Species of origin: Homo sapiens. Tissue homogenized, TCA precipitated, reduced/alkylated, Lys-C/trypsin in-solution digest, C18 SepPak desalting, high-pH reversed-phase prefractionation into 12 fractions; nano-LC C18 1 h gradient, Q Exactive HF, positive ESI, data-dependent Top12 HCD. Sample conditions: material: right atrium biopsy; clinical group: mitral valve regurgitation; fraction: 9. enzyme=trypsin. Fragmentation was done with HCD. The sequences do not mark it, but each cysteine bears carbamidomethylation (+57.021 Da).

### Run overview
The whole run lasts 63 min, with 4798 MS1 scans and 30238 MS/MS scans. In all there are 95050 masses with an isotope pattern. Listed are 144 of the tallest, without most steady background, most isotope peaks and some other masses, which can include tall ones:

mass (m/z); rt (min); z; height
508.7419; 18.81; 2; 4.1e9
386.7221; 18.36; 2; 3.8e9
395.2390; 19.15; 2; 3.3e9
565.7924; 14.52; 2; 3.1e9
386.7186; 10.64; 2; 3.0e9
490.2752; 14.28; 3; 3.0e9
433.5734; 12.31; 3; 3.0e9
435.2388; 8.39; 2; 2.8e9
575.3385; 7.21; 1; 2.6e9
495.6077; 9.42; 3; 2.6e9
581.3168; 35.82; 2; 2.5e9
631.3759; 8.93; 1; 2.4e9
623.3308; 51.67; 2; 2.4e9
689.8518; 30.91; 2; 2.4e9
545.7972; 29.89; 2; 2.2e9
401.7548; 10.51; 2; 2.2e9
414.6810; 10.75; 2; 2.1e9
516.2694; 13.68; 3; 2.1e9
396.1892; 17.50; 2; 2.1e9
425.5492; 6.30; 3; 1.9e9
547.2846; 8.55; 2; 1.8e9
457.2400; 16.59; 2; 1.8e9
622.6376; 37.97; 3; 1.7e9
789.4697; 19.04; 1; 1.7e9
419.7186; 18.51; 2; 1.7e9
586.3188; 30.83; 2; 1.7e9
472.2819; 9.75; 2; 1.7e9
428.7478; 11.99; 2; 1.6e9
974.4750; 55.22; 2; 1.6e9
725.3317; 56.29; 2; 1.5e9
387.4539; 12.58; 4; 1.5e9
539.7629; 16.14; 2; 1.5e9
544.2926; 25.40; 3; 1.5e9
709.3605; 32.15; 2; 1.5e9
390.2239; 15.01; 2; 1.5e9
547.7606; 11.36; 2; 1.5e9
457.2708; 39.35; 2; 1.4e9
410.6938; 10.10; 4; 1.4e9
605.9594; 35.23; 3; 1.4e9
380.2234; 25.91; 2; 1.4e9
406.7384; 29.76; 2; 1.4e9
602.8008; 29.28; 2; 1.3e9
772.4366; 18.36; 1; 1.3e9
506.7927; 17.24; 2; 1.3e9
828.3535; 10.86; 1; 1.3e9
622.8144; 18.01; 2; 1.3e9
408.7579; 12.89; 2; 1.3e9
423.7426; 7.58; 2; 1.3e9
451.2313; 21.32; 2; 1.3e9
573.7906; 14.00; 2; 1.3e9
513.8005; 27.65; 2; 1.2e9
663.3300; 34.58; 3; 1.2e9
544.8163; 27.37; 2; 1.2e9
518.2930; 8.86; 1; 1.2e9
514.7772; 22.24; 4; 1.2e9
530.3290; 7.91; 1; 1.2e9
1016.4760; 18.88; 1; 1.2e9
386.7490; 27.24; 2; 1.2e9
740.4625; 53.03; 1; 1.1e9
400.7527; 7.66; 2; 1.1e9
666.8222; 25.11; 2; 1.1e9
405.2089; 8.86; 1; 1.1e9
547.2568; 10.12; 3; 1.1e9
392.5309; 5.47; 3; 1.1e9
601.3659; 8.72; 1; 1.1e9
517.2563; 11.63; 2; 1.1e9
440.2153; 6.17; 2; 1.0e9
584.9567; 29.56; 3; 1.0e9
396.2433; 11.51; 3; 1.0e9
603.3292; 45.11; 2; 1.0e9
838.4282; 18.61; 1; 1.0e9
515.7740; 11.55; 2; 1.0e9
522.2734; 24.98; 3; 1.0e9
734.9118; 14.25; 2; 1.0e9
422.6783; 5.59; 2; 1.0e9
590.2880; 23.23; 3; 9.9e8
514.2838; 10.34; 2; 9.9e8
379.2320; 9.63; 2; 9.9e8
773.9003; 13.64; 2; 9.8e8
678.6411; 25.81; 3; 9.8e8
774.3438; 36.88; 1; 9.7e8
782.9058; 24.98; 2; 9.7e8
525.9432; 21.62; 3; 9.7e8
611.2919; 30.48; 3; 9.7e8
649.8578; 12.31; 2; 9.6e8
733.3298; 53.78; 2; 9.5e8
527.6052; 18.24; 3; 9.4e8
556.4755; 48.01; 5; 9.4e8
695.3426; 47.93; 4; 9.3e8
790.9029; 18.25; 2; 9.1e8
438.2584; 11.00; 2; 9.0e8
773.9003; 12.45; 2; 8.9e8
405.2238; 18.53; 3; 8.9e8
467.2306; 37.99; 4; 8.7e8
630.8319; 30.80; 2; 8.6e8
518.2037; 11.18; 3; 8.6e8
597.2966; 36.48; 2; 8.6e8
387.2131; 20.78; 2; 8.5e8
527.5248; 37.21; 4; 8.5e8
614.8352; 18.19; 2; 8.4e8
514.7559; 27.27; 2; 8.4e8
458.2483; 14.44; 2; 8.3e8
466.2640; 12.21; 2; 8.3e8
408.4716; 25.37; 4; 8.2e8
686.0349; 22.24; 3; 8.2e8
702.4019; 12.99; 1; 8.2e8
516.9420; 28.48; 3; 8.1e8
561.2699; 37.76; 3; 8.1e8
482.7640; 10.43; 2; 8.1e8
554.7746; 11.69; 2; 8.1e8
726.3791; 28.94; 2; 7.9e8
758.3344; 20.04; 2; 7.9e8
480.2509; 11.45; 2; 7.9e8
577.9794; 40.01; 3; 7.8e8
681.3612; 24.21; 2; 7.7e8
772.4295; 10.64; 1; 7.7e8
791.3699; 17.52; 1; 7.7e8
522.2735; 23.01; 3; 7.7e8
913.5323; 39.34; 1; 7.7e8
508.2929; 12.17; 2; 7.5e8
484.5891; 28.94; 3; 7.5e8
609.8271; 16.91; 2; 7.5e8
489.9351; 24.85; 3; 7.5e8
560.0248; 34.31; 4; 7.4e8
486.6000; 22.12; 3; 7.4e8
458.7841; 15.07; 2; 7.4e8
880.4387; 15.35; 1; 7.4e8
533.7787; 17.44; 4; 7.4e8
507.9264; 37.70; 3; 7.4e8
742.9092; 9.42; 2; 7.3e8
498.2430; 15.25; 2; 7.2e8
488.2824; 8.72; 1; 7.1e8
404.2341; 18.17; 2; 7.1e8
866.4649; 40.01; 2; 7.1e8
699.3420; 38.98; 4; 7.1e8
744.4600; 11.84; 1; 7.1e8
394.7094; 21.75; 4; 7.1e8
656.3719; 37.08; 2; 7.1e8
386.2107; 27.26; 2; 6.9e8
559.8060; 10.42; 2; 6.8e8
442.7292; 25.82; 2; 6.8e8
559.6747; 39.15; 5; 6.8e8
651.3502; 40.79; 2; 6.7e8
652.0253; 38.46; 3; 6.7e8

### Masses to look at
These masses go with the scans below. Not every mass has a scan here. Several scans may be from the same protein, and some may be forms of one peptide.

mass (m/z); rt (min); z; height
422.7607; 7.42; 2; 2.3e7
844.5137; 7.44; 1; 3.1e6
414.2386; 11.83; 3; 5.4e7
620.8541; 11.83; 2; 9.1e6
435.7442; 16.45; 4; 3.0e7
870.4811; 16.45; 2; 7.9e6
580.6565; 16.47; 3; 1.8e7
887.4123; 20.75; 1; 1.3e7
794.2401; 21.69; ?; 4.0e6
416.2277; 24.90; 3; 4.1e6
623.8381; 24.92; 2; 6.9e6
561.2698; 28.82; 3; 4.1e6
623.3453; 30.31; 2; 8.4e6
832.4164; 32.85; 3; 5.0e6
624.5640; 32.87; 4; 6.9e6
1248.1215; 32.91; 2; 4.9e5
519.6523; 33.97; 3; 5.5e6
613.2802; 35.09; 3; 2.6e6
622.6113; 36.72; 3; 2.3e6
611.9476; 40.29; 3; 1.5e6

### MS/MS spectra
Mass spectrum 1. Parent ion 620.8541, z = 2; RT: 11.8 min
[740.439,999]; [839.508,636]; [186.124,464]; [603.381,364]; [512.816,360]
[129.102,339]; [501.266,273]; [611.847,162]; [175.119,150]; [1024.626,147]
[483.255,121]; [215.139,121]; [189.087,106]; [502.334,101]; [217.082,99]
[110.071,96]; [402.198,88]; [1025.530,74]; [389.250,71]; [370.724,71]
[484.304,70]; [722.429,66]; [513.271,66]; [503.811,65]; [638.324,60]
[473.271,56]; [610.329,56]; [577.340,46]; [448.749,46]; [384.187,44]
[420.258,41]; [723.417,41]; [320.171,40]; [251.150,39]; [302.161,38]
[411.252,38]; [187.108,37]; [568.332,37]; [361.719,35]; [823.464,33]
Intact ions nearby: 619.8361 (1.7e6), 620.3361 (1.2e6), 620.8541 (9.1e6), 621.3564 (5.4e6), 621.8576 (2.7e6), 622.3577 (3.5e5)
What each peak is: {"175.119": "y1", "389.250": "y3", "502.334": "y4", "603.381": "y5", "740.439": "y6", "370.724": "y6++", "839.508": "y7", "420.258": "y7++", "484.304": "y8++", "1024.626": "y9", "512.816": "y9++", "577.340": "y10++", "217.082": "b2", "402.198": "b4", "501.266": "b5", "638.324": "b6", "722.429": "y6-H2O", "723.417": "y6-NH3", "361.719": "y6-H2O++", "411.252": "y7-H2O++", "503.811": "y9-H2O++", "568.332": "y10-H2O++", "384.187": "b4-H2O", "483.255": "b5-H2O", "189.087": "a2", "473.271": "a5", "610.329": "a6", "611.847": "prec-H2O++", "186.124": "int GK", "215.139": "int TL", "110.071": "H immonium"}
Peptide call: SEGKVHTLTLR
Certainty: very high
Protein: Titin (TTN, Q8WZ42)

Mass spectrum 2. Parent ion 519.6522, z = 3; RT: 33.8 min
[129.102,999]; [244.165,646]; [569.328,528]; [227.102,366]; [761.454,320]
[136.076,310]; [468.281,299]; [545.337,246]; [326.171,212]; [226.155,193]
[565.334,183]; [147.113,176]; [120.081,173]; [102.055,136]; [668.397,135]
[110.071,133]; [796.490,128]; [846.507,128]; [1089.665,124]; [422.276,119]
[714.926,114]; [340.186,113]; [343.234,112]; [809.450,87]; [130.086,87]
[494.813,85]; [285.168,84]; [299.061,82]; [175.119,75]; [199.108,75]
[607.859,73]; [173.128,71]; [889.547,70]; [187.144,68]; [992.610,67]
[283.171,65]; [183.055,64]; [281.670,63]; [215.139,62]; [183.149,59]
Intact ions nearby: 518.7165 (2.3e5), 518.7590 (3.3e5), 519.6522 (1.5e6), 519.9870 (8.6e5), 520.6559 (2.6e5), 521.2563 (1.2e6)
What each peak is: {"147.113": "y1", "244.165": "y2", "343.234": "y3", "569.328": "y5", "285.168": "y5++", "668.397": "y6", "796.490": "y7", "992.610": "y9", "1089.665": "y10", "545.337": "y10++", "714.926": "y13++", "226.155": "b2", "468.281": "b4", "565.334": "b5", "283.171": "b5++", "761.454": "b7", "889.547": "b8", "494.813": "b9++", "607.859": "b11++", "129.102": "y1-H2O", "130.086": "y1-NH3", "199.108": "int PE-CO", "227.102": "int PE", "326.171": "int VPE", "340.186": "int PEL", "422.276": "int PPVK", "102.055": "E immonium"}
Peptide call: KPELPPVKVPEVPK
Certainty: very high
Protein: Titin (TTN, Q8WZ42)

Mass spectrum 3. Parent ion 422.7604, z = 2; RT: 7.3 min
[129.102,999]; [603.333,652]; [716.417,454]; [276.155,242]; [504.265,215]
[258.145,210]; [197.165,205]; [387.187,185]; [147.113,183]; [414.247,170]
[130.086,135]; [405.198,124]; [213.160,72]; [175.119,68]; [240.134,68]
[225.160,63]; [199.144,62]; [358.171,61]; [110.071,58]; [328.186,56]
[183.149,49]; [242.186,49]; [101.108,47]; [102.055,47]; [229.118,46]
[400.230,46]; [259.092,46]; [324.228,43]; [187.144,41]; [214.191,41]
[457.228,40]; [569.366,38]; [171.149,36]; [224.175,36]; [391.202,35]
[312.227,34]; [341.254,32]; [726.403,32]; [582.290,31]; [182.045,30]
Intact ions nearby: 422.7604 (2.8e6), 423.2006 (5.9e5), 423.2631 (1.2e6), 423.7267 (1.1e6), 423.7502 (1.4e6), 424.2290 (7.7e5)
What each peak is: {"147.113": "y1", "276.155": "y2", "405.198": "y3", "504.265": "y4", "603.333": "y5", "716.417": "y6", "242.186": "b2", "341.254": "b3", "569.366": "b5", "129.102": "y1-H2O", "130.086": "y1-NH3", "258.145": "y2-H2O", "387.187": "y3-H2O", "224.175": "b2-H2O", "225.160": "b2-NH3", "324.228": "b3-NH3", "101.108": "a1", "214.191": "a2", "414.247": "prec-NH3++", "171.149": "int VV-CO", "199.144": "int VV", "213.160": "int IV", "229.118": "int VE", "259.092": "int EE", "312.227": "int IVV", "328.186": "int VVE", "457.228": "int VVEE", "102.055": "E immonium"}
Peptide call: KIVVEEK
Certainty: high
Protein: Titin (TTN, Q8WZ42) (or a close relative)

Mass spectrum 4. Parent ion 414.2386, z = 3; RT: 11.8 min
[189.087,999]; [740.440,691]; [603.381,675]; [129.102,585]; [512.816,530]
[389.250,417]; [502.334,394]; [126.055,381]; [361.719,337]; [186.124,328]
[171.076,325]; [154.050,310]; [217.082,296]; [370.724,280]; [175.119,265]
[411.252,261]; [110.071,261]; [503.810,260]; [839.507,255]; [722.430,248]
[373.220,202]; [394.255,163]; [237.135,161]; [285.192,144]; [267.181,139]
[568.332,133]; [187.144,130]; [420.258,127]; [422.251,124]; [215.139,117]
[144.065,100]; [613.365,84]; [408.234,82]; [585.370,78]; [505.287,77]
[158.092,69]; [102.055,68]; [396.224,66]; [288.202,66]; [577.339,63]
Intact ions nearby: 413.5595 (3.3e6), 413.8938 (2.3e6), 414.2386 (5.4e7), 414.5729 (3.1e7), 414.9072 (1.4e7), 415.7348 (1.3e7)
Same neutral mass as scan 1, at another charge and at about the same time. Recurring here: scan 1's y4, y5, y6, y6++, y7, y7++, y9++ and y10++.
What each peak is: {"175.119": "y1", "288.202": "y2", "389.250": "y3", "502.334": "y4", "603.381": "y5", "740.440": "y6", "370.724": "y6++", "839.507": "y7", "420.258": "y7++", "512.816": "y9++", "577.339": "y10++", "217.082": "b2", "158.092": "y1-NH3", "186.124": "y3-H2O++", "585.370": "y5-H2O", "722.430": "y6-H2O", "361.719": "y6-H2O++", "411.252": "y7-H2O++", "503.810": "y9-H2O++", "568.332": "y10-H2O++", "189.087": "a2", "408.234": "prec-H2O+++", "187.144": "int TL-CO", "215.139": "int TL", "237.135": "int VH", "285.192": "int GKV", "422.251": "int GKVH", "102.055": "E immonium", "110.071": "H immonium"}
Peptide call: SEGKVHTLTLR
Certainty: very high
Protein: Titin (TTN, Q8WZ42)

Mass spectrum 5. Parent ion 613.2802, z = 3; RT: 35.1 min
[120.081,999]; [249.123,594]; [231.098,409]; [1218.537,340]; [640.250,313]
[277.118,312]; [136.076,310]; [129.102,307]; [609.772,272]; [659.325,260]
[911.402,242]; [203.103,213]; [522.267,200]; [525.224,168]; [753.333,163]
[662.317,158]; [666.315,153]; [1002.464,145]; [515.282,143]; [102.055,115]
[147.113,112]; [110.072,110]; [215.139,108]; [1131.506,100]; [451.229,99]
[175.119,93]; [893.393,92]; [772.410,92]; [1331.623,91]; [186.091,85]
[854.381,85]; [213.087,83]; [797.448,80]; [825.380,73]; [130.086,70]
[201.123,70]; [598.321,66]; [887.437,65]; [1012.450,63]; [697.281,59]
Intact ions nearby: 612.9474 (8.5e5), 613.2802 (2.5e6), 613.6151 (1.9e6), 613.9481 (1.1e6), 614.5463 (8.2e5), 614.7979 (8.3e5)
What each peak is: {"147.113": "y1", "451.229": "y3", "522.267": "y4", "659.325": "y5", "772.410": "y6", "887.437": "y7", "1002.464": "y8", "1131.506": "y9", "1218.537": "y10", "609.772": "y10++", "1331.623": "y11", "666.315": "y11++", "277.118": "b2", "129.102": "y1-H2O", "130.086": "y1-NH3", "249.123": "a2", "201.123": "int IS", "203.103": "int ET-CO", "213.087": "int ET-H2O", "231.098": "int ET", "102.055": "E immonium", "110.072": "H immonium", "120.081": "F immonium"}
Peptide call: FETEISEDDIHANW(+3.99)K
Certainty: high
Protein: Titin (TTN, Q8WZ42)

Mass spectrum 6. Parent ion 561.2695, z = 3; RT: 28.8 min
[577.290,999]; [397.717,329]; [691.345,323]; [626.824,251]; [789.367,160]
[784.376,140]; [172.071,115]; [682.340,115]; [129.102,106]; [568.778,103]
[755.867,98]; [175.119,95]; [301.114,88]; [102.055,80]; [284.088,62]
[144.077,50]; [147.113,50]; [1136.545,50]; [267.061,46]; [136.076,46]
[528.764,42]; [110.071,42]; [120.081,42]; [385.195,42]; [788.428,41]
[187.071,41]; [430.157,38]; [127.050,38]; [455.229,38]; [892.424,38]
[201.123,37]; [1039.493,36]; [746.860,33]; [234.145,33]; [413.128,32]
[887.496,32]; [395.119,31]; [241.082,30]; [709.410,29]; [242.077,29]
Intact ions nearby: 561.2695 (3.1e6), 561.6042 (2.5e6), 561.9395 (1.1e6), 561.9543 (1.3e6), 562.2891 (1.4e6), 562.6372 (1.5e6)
What each peak is: {"175.119": "y1", "397.717": "y6++", "455.229": "y7++", "528.764": "y8++", "577.290": "y9++", "626.824": "y10++", "691.345": "y11++", "755.867": "y12++", "784.376": "y13++", "172.071": "b2", "301.114": "b3", "430.157": "b4", "892.424": "y7-NH3", "1039.493": "y8-NH3", "1136.545": "y9-NH3", "568.778": "y9-NH3++", "682.340": "y11-H2O++", "746.860": "y12-H2O++", "284.088": "b3-NH3", "413.128": "b4-NH3", "144.077": "a2", "187.071": "int GE", "102.055": "E immonium", "120.081": "F immonium", "136.076": "Y immonium"}
Peptide call: NGEEVPFDNRVSYR
Certainty: very high
Protein: Titin (TTN, Q8WZ42)

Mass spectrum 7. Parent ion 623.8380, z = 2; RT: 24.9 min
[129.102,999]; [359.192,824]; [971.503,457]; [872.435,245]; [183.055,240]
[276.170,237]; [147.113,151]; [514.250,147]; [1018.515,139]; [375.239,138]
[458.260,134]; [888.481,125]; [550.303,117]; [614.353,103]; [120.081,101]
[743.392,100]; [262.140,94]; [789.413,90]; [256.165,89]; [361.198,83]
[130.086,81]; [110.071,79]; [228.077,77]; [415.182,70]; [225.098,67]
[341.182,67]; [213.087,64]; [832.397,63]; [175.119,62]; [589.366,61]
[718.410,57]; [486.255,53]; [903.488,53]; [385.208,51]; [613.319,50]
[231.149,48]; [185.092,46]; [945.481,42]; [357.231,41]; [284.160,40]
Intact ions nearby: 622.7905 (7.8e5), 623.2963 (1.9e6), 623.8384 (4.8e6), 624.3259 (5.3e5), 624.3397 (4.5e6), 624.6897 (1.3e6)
What each peak is: {"147.113": "y1", "262.140": "y2", "359.192": "y3", "458.260": "y4", "614.353": "y6", "743.392": "y7", "872.435": "y8", "971.503": "y9", "486.255": "y9++", "550.303": "y10++", "276.170": "b2", "375.239": "b3", "789.413": "b7", "888.481": "b8", "129.102": "y1-H2O", "130.086": "y1-NH3", "341.182": "y3-H2O", "357.231": "b3-H2O", "185.092": "int PD-CO", "213.087": "int PD", "256.165": "int GVV", "385.208": "int EGVV", "415.182": "int VEEG", "120.081": "F immonium"}
Peptide call: FKVEEGVVPDK
Certainty: very high
Protein: Titin (TTN, Q8WZ42)

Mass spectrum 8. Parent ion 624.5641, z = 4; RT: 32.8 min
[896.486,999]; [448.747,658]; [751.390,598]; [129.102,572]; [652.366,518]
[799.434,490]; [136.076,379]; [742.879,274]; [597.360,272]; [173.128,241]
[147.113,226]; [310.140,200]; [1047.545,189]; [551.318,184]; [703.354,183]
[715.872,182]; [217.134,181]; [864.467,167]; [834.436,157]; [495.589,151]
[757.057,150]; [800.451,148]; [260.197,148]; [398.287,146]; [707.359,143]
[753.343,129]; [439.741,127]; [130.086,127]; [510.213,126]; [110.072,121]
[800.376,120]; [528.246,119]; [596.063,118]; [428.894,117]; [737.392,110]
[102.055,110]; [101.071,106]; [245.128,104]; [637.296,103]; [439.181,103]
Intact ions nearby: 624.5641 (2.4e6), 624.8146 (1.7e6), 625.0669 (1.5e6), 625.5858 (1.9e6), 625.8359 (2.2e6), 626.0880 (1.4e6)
What each peak is: {"147.113": "y1", "260.197": "y2", "551.318": "y4", "652.366": "y5", "799.434": "y6", "896.486": "y7", "448.747": "y7++", "703.354": "y12++", "398.287": "b3", "800.376": "b15++", "129.102": "y1-H2O", "130.086": "y1-NH3", "439.741": "y7-H2O++", "864.467": "b9-H3PO4", "715.872": "b14-H3PO4++", "751.390": "b15-H3PO4++", "217.134": "int PF-CO", "245.128": "int PF", "310.140": "int PPD", "439.181": "int PPDE", "637.296": "int PFTYQ", "101.071": "Q immonium", "102.055": "E immonium", "136.076": "Y immonium"}
Peptide call: KLRPGS(+79.97)GGEKPPDEAPFTYQLK
Certainty: high
Protein: Titin (TTN, Q8WZ42)

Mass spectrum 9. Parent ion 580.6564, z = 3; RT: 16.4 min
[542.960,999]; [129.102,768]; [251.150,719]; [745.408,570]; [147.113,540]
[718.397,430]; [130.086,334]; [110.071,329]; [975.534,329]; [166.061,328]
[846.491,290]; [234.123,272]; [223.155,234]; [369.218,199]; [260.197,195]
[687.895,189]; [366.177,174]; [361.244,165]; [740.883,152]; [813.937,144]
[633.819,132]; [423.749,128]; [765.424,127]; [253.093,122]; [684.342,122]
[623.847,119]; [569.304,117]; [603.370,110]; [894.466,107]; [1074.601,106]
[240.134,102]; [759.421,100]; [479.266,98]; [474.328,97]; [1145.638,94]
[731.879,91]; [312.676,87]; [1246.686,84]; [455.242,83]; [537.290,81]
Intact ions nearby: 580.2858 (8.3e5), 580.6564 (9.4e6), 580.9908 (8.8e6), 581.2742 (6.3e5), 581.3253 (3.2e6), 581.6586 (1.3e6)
What each peak is: {"147.113": "y1", "260.197": "y2", "361.244": "y3", "474.328": "y4", "603.370": "y5", "718.397": "y6", "846.491": "y7", "423.749": "y7++", "975.534": "y8", "1074.601": "y9", "1145.638": "y10", "1246.686": "y11", "623.847": "y11++", "687.895": "y12++", "745.408": "y13++", "813.937": "y14++", "542.960": "y14+++", "251.150": "b2", "366.177": "b3", "765.424": "b7", "894.466": "b8", "633.819": "b11++", "740.883": "b13++", "129.102": "y1-H2O", "130.086": "y1-NH3", "479.266": "y8-H2O++", "731.879": "b13-H2O++", "223.155": "a2", "253.093": "int HD", "110.071": "H immonium"}
Peptide call: LHDKTAVEKDEITLK
Certainty: very high
Protein: Titin (TTN, Q8WZ42)

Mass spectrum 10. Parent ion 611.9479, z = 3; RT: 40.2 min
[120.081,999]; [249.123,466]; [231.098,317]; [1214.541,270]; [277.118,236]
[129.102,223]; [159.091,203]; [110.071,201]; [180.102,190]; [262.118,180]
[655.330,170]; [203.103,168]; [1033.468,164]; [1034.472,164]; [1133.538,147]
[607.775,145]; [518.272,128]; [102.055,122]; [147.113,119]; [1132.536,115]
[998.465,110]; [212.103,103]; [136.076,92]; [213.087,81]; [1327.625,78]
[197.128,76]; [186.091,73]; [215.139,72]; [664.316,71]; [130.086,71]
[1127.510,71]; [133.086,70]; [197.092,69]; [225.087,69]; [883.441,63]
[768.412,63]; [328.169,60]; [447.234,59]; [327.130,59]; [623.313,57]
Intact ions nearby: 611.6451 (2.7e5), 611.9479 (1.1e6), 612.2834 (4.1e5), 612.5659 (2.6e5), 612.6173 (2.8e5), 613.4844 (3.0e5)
Against scan 5, this peptide measures about 4.00 Da lighter. The peaks in common include scan 5's b2 and y1. Shifted by that mass: scan 5's y3 to 447.234, y4 to 518.272, y5 to 655.330, y6 to 768.412, y7 to 883.441.
What each peak is: {"147.113": "y1", "447.234": "y3", "518.272": "y4", "655.330": "y5", "328.169": "y5++", "768.412": "y6", "883.441": "y7", "998.465": "y8", "1127.510": "y9", "1214.541": "y10", "607.775": "y10++", "1327.625": "y11", "664.316": "y11++", "277.118": "b2", "129.102": "y1-H2O", "130.086": "y1-NH3", "249.123": "a2", "203.103": "int ET-CO", "213.087": "int ET-H2O", "231.098": "int ET", "102.055": "E immonium", "110.071": "H immonium", "120.081": "F immonium", "159.091": "W immonium"}
Peptide call: FETEISEDDIHANWK
Certainty: very high
Protein: Titin (TTN, Q8WZ42)

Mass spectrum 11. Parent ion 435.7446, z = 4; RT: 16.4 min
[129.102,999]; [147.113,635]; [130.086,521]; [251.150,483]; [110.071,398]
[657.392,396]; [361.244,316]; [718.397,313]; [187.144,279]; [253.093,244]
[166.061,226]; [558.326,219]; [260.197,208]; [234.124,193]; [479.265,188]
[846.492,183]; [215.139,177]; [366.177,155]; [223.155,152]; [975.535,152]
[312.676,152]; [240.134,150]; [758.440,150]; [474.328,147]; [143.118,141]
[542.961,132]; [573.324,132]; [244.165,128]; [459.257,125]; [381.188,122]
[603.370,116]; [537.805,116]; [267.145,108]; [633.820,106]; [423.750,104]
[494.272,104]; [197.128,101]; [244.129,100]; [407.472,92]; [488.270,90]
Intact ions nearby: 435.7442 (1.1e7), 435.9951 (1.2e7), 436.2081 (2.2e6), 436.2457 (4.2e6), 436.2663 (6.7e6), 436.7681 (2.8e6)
The same neutral mass as scan 9, at another charge and at about the same time. Recurring here: that scan's y3, y4, y5, y6, y7, y7++, y8 and y14+++.
What each peak is: {"147.113": "y1", "260.197": "y2", "361.244": "y3", "474.328": "y4", "603.370": "y5", "718.397": "y6", "846.492": "y7", "423.750": "y7++", "975.535": "y8", "488.270": "y8++", "537.805": "y9++", "573.324": "y10++", "542.961": "y14+++", "407.472": "y14++++", "251.150": "b2", "366.177": "b3", "494.272": "b4", "633.820": "b11++", "129.102": "y1-H2O", "130.086": "y1-NH3", "479.265": "y8-H2O++", "223.155": "a2", "187.144": "int IT-CO", "197.128": "int IT-H2O", "215.139": "int IT", "244.129": "int DK", "253.093": "int HD", "381.188": "int HDK", "110.071": "H immonium"}
Peptide call: LHDKTAVEKDEITLK
Certainty: very high
Protein: Titin (TTN, Q8WZ42)

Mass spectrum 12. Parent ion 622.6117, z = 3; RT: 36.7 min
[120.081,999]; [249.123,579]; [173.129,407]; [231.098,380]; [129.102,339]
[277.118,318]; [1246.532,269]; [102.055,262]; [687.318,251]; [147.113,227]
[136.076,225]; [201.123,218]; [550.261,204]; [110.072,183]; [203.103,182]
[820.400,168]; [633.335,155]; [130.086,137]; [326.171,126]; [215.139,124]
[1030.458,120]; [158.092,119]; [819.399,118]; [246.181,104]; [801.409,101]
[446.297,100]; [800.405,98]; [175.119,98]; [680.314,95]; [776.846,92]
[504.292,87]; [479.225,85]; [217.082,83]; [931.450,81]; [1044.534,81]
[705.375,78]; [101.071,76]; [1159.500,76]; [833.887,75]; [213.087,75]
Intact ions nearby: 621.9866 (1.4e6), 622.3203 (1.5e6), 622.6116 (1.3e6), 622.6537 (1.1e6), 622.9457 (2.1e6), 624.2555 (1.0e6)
Relative to scan 10, this peptide measures about 31.99 Da heavier. Shared peaks include that scan's b2 and y1. Shifted by that mass: that scan's y3 to 479.225, y4 to 550.261, y5 to 687.318, y6 to 800.405, y8 to 1030.458.
What each peak is: {"147.113": "y1", "479.225": "y3", "550.261": "y4", "687.318": "y5", "800.405": "y6", "1030.458": "y8", "1159.500": "y9", "1246.532": "y10", "680.314": "y11++", "277.118": "b2", "129.102": "y1-H2O", "130.086": "y1-NH3", "249.123": "a2", "173.129": "int IS-CO", "201.123": "int IS", "203.103": "int ET-CO", "213.087": "int ET-H2O", "217.082": "int SE", "231.098": "int ET", "102.055": "E immonium", "110.072": "H immonium", "120.081": "F immonium", "801.409": "y6 M+1"}
Peptide call: FETEISEDDIHANW(+31.99)K
Certainty: high
Protein: Titin (TTN, Q8WZ42)

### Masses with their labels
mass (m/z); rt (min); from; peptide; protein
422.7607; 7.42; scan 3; KIVVEEK; TTN (or a close relative)
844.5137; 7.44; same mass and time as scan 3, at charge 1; KIVVEEK; TTN (or a close relative)
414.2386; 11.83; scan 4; SEGKVHTLTLR; TTN
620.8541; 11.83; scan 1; SEGKVHTLTLR; TTN
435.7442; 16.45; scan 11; LHDKTAVEKDEITLK; TTN
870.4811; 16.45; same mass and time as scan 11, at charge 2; LHDKTAVEKDEITLK; TTN
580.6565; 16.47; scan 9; LHDKTAVEKDEITLK; TTN
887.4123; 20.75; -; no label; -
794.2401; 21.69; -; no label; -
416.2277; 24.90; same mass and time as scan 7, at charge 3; FKVEEGVVPDK; TTN
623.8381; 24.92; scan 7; FKVEEGVVPDK; TTN
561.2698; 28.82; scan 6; NGEEVPFDNRVSYR; TTN
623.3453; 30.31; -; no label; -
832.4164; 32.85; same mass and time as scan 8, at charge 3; KLRPGS(+79.97)GGEKPPDEAPFTYQLK; TTN
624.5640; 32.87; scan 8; KLRPGS(+79.97)GGEKPPDEAPFTYQLK; TTN
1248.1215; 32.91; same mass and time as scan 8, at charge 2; KLRPGS(+79.97)GGEKPPDEAPFTYQLK; TTN
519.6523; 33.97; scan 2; KPELPPVKVPEVPK; TTN
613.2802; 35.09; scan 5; FETEISEDDIHANW(+3.99)K; TTN
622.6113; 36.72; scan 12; FETEISEDDIHANW(+31.99)K; TTN
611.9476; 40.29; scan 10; FETEISEDDIHANWK; TTN

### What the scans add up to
- Scans 1, 2, 3, 4, 5, 6, 7, 8, 9, 10, 11 and 12: 8 peptides of Titin (TTN, Q8WZ42). These scans cover residues 11402-11408, 11640-11653, 12017-12038, 12596-12610, 13053-13067, 13172-13182, 13696-13709 and 15271-15281 of its 34350 residues. 1 of the peptides could also come from a close relative.